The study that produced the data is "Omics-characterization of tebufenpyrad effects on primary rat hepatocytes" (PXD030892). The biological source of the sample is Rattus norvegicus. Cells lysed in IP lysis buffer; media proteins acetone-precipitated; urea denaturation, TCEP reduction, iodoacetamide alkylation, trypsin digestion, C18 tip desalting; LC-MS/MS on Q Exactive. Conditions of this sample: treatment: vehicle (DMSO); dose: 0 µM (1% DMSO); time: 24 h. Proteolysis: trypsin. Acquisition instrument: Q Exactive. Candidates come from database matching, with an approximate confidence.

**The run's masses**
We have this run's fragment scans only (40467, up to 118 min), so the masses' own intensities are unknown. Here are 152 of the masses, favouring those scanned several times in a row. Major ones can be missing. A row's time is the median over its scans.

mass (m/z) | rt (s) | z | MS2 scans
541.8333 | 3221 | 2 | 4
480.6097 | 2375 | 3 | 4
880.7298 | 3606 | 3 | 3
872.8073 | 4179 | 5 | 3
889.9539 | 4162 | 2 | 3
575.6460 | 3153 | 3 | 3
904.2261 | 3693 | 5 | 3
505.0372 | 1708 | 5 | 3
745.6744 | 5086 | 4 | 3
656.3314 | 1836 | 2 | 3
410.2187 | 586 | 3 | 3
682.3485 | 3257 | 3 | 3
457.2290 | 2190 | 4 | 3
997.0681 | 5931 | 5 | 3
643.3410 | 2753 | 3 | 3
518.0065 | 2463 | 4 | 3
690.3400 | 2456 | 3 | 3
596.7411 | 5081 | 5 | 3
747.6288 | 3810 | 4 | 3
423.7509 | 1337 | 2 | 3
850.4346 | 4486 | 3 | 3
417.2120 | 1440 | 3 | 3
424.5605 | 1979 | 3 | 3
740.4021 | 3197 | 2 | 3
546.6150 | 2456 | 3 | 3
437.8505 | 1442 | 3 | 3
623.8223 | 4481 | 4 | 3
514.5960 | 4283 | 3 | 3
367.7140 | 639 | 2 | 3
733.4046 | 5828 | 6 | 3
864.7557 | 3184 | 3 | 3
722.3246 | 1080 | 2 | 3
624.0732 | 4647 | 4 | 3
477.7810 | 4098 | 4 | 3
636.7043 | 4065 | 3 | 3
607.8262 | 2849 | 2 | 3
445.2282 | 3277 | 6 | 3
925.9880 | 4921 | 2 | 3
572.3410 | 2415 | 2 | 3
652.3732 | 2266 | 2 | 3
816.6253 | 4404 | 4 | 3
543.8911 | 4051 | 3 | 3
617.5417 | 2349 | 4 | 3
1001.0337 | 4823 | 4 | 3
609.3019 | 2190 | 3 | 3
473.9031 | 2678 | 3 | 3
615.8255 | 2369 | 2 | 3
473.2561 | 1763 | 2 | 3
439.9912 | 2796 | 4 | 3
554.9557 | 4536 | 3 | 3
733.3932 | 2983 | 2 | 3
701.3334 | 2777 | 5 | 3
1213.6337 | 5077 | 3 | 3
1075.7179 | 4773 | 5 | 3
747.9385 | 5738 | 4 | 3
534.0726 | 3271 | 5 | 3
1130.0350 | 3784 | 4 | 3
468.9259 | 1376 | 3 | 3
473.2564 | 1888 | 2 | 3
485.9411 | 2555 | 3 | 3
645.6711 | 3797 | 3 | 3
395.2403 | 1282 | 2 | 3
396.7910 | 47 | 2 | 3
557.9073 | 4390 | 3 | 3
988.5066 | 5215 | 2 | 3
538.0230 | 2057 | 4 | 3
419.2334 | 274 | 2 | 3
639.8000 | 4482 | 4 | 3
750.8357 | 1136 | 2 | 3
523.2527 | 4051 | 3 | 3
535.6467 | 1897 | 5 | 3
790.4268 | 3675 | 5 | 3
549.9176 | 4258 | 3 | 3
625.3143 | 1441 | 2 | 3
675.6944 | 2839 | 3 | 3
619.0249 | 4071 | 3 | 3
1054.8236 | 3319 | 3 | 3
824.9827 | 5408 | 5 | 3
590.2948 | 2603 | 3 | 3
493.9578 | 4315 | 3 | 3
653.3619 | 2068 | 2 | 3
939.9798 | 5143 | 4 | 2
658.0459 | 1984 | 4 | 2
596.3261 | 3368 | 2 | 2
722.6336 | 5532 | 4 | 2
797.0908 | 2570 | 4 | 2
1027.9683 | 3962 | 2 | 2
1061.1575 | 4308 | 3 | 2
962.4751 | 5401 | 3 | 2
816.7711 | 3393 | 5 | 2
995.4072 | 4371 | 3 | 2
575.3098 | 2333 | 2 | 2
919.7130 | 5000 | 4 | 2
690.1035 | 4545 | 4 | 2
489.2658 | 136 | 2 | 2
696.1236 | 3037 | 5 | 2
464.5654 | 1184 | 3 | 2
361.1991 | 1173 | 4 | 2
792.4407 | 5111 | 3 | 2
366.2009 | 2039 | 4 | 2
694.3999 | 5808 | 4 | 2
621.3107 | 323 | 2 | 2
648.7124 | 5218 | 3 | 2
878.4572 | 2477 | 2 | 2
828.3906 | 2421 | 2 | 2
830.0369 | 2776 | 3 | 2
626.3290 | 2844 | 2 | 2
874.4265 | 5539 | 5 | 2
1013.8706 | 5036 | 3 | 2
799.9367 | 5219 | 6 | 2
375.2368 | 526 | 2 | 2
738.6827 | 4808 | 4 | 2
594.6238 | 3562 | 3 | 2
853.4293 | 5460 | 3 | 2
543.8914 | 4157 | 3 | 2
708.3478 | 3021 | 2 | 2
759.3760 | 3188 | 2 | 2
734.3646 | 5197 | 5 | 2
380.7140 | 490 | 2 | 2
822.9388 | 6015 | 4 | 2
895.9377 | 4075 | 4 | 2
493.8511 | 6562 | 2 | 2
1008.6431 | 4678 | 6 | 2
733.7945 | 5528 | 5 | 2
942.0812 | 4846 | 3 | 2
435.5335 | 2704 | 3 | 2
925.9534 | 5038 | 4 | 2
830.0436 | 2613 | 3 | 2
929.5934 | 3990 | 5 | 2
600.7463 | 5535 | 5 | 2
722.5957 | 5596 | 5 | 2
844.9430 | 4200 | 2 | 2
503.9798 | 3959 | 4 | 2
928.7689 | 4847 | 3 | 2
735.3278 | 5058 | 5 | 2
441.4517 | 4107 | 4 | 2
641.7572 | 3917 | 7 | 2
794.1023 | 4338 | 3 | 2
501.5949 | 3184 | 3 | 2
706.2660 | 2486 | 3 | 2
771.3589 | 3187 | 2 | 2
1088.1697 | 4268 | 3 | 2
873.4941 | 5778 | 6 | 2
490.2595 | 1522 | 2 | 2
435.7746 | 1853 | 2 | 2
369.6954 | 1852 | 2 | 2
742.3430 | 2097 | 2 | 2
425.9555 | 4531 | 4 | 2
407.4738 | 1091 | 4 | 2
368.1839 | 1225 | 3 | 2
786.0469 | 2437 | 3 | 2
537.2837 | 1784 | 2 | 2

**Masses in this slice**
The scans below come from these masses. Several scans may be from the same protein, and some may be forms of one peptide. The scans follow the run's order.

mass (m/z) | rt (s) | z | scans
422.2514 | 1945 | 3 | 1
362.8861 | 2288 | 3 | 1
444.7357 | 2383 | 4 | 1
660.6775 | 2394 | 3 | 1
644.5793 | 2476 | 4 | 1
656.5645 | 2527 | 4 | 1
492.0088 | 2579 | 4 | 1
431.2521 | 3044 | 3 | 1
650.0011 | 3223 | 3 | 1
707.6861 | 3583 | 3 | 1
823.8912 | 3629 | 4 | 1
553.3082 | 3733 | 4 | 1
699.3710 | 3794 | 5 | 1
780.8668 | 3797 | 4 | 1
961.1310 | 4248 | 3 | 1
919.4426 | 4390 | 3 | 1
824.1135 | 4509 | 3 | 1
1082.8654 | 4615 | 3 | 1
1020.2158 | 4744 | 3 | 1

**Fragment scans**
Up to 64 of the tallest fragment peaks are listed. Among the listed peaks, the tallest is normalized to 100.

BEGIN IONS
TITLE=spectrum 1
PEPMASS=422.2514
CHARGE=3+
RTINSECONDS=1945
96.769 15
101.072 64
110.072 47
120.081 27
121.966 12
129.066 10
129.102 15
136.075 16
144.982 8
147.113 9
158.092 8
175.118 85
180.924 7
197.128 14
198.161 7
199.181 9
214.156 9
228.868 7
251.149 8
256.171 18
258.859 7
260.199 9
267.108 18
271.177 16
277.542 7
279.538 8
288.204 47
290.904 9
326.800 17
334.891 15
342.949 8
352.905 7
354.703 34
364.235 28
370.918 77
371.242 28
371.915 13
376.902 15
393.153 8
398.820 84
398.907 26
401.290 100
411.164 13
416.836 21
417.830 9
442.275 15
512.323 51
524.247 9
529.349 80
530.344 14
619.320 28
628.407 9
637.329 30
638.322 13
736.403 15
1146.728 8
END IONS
Top candidate: IIHESGVQILR
P(correct): 99%
Fragment matches:
immonium Q: 101.072
immonium H: 110.072
y1-NH3+: 158.092
y1+: 175.118
a2+: 199.181
internal-IH: 251.149
internal-HE: 267.108
y2-NH3+: 271.177
y2+: 288.204
b3+: 364.235
y3+: 401.290
internal-HESG: 411.164
y4-NH3+: 512.323
y4+: 529.349
b6-H2O+: 619.320
y5+: 628.407
b6+: 637.329
b7+: 736.403

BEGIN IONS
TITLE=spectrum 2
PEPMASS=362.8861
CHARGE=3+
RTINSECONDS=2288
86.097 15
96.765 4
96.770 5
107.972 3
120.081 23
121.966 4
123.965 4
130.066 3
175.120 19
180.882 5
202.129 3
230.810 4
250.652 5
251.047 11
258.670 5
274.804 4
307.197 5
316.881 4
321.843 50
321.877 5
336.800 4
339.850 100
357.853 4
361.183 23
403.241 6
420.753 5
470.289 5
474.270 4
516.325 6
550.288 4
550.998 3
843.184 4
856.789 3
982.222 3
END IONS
Top candidate: FVRLPIADR
P(correct): 99%
Fragment matches:
immonium L/I: 86.097
immonium F: 120.081
y1+: 175.120
b3++: 202.129
b4++: 258.670
b5++: 307.197
y3+: 361.183
b3+: 403.241
y7++: 420.753
y8++: 470.289
y4+: 474.270
b4+: 516.325

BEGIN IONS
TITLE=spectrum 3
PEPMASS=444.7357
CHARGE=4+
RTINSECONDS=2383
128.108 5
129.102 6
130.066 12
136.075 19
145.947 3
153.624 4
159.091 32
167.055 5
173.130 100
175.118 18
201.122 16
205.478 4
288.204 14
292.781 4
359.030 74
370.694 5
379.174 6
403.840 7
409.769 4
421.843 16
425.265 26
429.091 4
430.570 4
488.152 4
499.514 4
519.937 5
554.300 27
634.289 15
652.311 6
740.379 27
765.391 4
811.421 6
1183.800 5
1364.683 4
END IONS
Top candidate: TVESAHVQLAWEHIR
P(correct): 99%
Fragment matches:
immonium W: 159.091
a2+: 173.130
y1+: 175.118
b2+: 201.122
y2+: 288.204
y5++: 370.694
y3+: 425.265
y4+: 554.300
y5+: 740.379
y6+: 811.421

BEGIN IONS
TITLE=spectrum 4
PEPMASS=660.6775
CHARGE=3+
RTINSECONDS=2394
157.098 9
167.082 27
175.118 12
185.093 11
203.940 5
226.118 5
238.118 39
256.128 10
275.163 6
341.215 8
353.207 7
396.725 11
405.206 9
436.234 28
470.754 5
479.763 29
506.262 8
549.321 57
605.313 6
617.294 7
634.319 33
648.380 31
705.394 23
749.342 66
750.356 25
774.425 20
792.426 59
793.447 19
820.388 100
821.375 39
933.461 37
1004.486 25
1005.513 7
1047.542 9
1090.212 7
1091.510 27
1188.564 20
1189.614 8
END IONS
Top candidate: HANLLVGSPSALADQTTER
P(correct): 99%
Fragment matches:
internal-VG: 157.098
internal-SP-H2O: 167.082
y1+: 175.118
internal-SP: 185.093
internal-PSA-H2O: 238.118
internal-PSA: 256.128
b5++: 275.163
internal-NLL: 341.215
b7++: 353.207
b8++: 396.725
y3+: 405.206
b4+: 436.234
b10-H2O++: 479.763
y4+: 506.262
b5+: 549.321
y5-NH3+: 617.294
y5+: 634.319
b6+: 648.380
b7+: 705.394
y6+: 749.342
b8-H2O+: 774.425
b8+: 792.426
y7+: 820.388
y8+: 933.461
y9+: 1004.486
b11+: 1047.542
y11+: 1188.564

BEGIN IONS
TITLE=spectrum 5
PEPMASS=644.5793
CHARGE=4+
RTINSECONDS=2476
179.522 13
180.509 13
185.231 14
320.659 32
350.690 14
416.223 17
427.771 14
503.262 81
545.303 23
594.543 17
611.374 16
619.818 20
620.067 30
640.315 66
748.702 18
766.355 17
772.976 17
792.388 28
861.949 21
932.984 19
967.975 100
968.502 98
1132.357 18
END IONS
Top candidate: VTMATHPDGFRLEGPLAAAHSSGPR
P(correct): 90%
Fragment matches:
y6++: 320.659
y4+: 416.223
y5+: 503.262
y23++++: 594.543
y6+: 640.315
y22+++: 748.702
y23+++: 792.388
b16++: 861.949
b18++: 932.984
b19++: 968.502

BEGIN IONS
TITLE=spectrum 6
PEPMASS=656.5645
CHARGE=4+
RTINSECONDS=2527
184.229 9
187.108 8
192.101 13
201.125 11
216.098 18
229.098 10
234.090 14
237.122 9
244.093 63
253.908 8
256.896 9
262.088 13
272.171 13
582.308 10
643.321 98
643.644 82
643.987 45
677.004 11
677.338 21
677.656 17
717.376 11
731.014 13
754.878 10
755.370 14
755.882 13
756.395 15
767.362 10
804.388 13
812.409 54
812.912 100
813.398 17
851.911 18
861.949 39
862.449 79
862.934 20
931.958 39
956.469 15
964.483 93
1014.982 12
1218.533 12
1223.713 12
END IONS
Top candidate: GIYTC(+57.02)TPQGIWKNEEEGEKMPR
P(correct): 70%
Close rivals: something unlisted (30%)
Fragment matches:
y2+: 272.171
internal-PQGIW: 582.308
y16+++: 643.321
y17+++: 677.004
y17+++ M+1: 677.338
y6+: 717.376
y14++: 851.911
y16++: 964.483
y17++: 1014.982
y10+: 1218.533

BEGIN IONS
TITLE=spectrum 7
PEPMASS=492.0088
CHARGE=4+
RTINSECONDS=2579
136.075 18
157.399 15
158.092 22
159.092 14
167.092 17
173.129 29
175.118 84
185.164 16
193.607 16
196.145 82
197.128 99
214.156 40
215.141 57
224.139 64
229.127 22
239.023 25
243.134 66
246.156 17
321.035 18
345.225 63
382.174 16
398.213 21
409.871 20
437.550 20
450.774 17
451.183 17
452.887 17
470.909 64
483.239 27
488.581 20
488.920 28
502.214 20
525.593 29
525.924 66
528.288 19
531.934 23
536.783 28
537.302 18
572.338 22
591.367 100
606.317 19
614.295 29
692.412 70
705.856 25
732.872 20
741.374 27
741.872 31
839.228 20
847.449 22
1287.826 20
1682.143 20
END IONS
Top candidate: QLLEASNHWGHTVFVAR
P(correct): 99%
Fragment matches:
y1-NH3+: 158.092
immonium W: 159.092
y1+: 175.118
a2+: 214.156
internal-LE-CO: 215.141
b2-H2O+: 224.139
y2-NH3+: 229.127
internal-LE: 243.134
y2+: 246.156
y3+: 345.225
y12+++: 470.909
y9++: 536.783
b5-H2O+: 537.302
y5+: 591.367
y6+: 692.412
y12++: 705.856
y13-NH3++: 732.872
y13++: 741.374
y13++ M+1: 741.872

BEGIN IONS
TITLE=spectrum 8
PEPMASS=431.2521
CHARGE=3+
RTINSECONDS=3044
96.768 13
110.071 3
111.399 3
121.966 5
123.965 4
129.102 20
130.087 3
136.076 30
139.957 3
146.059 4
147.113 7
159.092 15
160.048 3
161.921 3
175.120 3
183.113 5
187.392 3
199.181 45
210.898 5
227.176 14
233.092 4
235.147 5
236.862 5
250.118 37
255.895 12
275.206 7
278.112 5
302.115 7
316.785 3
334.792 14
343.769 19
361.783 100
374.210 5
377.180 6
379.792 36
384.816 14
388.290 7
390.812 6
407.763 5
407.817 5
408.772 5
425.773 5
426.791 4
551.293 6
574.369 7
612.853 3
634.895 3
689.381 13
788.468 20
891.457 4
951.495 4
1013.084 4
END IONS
Top candidate: LLNYVDWIKK
P(correct): 99%
Fragment matches:
y1-H2O+: 129.102
y1-NH3+: 130.087
immonium Y: 136.076
y1+: 147.113
immonium W: 159.092
a2+: 199.181
b2+: 227.176
y2+: 275.206
internal-NYV: 377.180
y3+: 388.290
y4+: 574.369
y6+: 788.468

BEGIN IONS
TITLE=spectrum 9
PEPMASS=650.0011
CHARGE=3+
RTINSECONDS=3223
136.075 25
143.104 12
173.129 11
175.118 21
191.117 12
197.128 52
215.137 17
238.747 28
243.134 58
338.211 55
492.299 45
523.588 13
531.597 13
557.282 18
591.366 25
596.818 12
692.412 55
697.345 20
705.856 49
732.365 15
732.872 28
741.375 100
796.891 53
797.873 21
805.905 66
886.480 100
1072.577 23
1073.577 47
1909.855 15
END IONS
Relative to scan 7, this peptide measures about 17.02 Da lighter. Shared peaks include that scan's y1+, y5+, y6+, y12++ and y13++.
Top candidate: (-17.03)-QLLEASNHWGHTVFVAR
P(correct): 99%
Fragment matches:
y1+: 175.118
a2+: 197.128
internal-LE: 243.134
b3+: 338.211
y4+: 492.299
y5+: 591.366
y10-NH3++: 596.818
y6+: 692.412
y12-NH3++: 697.345
y12++: 705.856
y13-H2O++: 732.365
y13-NH3++: 732.872
y13++: 741.375
y14-H2O++: 796.891
y14++: 805.905
y8+: 886.480
y9+: 1072.577

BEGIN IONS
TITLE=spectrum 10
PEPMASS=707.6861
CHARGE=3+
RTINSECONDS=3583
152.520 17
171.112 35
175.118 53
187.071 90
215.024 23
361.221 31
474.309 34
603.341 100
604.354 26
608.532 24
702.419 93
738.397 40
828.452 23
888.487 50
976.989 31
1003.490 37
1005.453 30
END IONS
Top candidate: AVC(+57.02)GFHLGYLDGEVELVSR
P(correct): 99%
Fragment matches:
b2+: 171.112
y1+: 175.118
internal-GE: 187.071
y3+: 361.221
y4+: 474.309
y5+: 603.341
y6+: 702.419
y8+: 888.487
y9+: 1003.490
b9+: 1005.453

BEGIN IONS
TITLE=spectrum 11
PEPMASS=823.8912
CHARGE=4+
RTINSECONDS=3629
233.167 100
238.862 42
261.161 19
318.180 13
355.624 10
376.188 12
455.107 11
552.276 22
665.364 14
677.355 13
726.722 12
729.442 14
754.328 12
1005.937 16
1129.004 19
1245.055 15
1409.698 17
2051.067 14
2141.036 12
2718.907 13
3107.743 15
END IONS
Top candidate: FLDPFEIDDHQQVHC(+57.02)PYDQLQIYANGK via the M+2 peak
P(correct): 90%
Fragment matches:
a2+: 233.167
b2+: 261.161
y3+: 318.180
b3+: 376.188
y5+: 552.276
y6+: 665.364
b18++: 1129.004
y12+: 1409.698

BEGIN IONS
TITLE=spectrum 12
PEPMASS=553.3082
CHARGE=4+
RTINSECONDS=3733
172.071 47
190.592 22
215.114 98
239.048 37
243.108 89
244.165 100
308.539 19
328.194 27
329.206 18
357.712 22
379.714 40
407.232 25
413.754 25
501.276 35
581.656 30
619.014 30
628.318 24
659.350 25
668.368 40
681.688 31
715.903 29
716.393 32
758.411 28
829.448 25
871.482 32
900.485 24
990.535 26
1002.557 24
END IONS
Top candidate: GGGALLGDRWILTAAHTIYPK
P(correct): 99%
Fragment matches:
b3+: 172.071
a4+: 215.114
b4+: 243.108
y2+: 244.165
y6++: 379.714
y3+: 407.232
y9++: 501.276
y16+++: 619.014
y6+: 758.411
y7+: 829.448
y15++: 871.482
y8+: 900.485

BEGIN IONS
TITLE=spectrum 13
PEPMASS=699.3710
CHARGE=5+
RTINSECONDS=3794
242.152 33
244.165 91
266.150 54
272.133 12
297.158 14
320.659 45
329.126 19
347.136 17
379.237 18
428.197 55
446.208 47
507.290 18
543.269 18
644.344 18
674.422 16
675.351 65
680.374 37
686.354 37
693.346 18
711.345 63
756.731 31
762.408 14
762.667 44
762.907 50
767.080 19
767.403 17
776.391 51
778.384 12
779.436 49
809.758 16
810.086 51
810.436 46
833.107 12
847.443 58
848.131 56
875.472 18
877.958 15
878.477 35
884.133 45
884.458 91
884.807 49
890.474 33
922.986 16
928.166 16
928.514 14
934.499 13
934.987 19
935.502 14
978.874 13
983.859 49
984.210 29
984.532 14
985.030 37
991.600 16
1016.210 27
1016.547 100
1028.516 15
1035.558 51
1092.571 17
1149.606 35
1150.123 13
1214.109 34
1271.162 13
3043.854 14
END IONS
Top candidate: MAGSVPPALQLEDLTTLEERHPDLVVEVAHPK via the M+1 peak
P(correct): 90%
Fragment matches:
y2+: 244.165
internal-PPA: 266.150
b4-H2O+: 329.126
b4+: 347.136
b5-H2O+: 428.197
b5+: 446.208
internal-PPALQ: 507.290
b6+: 543.269
y6+: 680.374
b8-H2O+: 693.346
b8+: 711.345
y7-NH3+: 762.408
y7+: 779.436
y21+++: 809.758
y21+++ M+1: 810.086
y22+++: 847.443
y15++: 877.958
y16++: 934.499
y26+++: 983.859
y17++: 985.030
y9+: 991.600
y27+++: 1016.210
y27+++ M+1: 1016.547
y18++: 1035.558
y20++: 1149.606
y21++: 1214.109

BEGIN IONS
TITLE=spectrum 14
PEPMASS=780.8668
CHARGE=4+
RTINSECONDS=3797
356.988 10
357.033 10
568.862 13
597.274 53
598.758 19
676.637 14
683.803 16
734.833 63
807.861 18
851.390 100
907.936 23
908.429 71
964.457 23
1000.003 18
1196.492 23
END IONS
Top candidate: QGYQLMEGSQALLSFTAVC(+57.02)QHDGTWHR
P(correct): 90%
Fragment matches:
y9++: 598.758
y11++: 683.803
y13++: 807.861
y14++: 851.390
y15++: 907.936
y7+: 908.429
y16++: 964.457
y17++: 1000.003
y9+: 1196.492

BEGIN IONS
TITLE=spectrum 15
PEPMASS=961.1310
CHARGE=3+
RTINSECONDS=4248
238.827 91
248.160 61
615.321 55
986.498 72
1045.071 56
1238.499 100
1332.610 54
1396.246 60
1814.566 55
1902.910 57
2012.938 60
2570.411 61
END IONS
Top candidate: SRDIWVATGIVSWGIGC(+57.02)GEGYGFYTK via the M+2 peak
P(correct): 60%
Close rivals: something unlisted (40%)
Fragment matches:
y2+: 248.160
y5+: 615.321
b9+: 986.498
y11+: 1238.499

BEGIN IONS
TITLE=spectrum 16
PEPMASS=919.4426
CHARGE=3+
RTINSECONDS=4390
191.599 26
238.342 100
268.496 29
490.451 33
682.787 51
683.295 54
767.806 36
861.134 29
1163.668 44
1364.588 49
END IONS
Top candidate: VKLVFWQFDVEPSEGC(+57.02)FYDYVK via the M+1 peak
P(correct): 60%
Close rivals: something unlisted (40%)
Fragment matches:
y11++: 682.787
y11++ M+1: 683.295
y11+: 1364.588

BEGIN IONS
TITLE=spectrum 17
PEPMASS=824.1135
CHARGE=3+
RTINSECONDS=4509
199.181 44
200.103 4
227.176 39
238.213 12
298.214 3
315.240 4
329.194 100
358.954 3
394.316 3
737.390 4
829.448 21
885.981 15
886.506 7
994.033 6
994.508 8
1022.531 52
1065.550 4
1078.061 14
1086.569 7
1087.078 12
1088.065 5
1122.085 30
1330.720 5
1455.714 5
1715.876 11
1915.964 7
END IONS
Top candidate: LLAQGSELGLELVFVWNRDPGR via the M+1 peak
P(correct): 90%
Fragment matches:
a2+: 199.181
internal-AQ: 200.103
b2+: 227.176
b3+: 298.214
y3+: 329.194
y14++: 829.448
y15++: 885.981
y17++: 994.033
y18++: 1022.531
y19-NH3++: 1078.061
y19++: 1086.569
y19++ M+1: 1087.078
y20++: 1122.085

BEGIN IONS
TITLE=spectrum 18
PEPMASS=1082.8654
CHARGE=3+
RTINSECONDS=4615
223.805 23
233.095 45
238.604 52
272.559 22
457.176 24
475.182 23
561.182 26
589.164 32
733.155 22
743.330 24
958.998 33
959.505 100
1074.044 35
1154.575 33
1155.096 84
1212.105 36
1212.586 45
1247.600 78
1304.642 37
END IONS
Top candidate: EMVDYIADYLDGIEGRPVYPDVEPGYLR via the M+2 peak
P(correct): 60%
Close rivals: something unlisted (40%)
Fragment matches:
a2+: 233.095
b4-H2O+: 457.176
b4+: 475.182
y17++: 958.998
y17++ M+1: 959.505
y20++: 1154.575
y21++: 1212.105
y22++: 1247.600

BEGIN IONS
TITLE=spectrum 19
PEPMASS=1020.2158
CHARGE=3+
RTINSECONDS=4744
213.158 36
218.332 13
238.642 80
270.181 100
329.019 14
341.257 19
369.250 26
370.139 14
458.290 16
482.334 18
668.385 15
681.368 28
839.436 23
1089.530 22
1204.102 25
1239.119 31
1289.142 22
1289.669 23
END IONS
Top candidate: VIGVLVADLSLTDMHVVDVELTGPPGPTGR via the M+1 peak
P(correct): 90%
Fragment matches:
b2+: 213.158
b3+: 270.181
a4+: 341.257
b4+: 369.250
b5+: 482.334
y7+: 681.368
y9+: 839.436
y24++: 1239.119

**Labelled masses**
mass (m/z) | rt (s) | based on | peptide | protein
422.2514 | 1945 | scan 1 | IIHESGVQILR | Aspdh
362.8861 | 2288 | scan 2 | FVRLPIADR | C1r
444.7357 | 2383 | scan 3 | TVESAHVQLAWEHIR | Ddc
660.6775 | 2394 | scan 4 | HANLLVGSPSALADQTTER | Aspdh
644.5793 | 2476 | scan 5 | VTMATHPDGFRLEGPLAAAHSSGPR | Aspdh
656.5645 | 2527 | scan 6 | GIYTC(+57.02)TPQGIWKNEEEGEKMPR (uncertain) | C1r, if the peptide is right
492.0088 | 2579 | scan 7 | QLLEASNHWGHTVFVAR | Aspdh
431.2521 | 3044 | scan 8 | LLNYVDWIKK | C1r
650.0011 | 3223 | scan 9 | (-17.03)-QLLEASNHWGHTVFVAR | Aspdh
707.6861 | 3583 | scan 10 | AVC(+57.02)GFHLGYLDGEVELVSR | Vat1
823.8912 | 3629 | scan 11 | FLDPFEIDDHQQVHC(+57.02)PYDQLQIYANGK via the M+2 peak | C1r
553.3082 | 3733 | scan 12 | GGGALLGDRWILTAAHTIYPK | C1r
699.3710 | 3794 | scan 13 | MAGSVPPALQLEDLTTLEERHPDLVVEVAHPK via the M+1 peak | Aspdh
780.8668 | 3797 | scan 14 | QGYQLMEGSQALLSFTAVC(+57.02)QHDGTWHR | C1r
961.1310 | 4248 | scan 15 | SRDIWVATGIVSWGIGC(+57.02)GEGYGFYTK via the M+2 peak (uncertain) | C1r, if the peptide is right
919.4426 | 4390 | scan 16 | VKLVFWQFDVEPSEGC(+57.02)FYDYVK via the M+1 peak (uncertain) | C1r, if the peptide is right
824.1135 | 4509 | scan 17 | LLAQGSELGLELVFVWNRDPGR via the M+1 peak | Aspdh
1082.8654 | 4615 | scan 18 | EMVDYIADYLDGIEGRPVYPDVEPGYLR via the M+2 peak (uncertain) | Ddc, if the peptide is right
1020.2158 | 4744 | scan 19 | VIGVLVADLSLTDMHVVDVELTGPPGPTGR via the M+1 peak | a variant or close relative of Aspdh

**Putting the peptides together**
- Scans 1, 4, 5, 7, 9, 13, 17 and 19: 7 peptides of Aspartate dehydrogenase domain-containing protein (Aspdh, Q5I0J9) or of its close relatives.
- Scans 2, 8, 11, 12 and 14: 5 peptides of Complement C1r subcomponent (C1r, B5DEH7). These scans cover residues 236-262, 340-366, 487-507, 611-619 and 692-701 of its 707 residues. Scans 6, 15 and 16 may belong here too.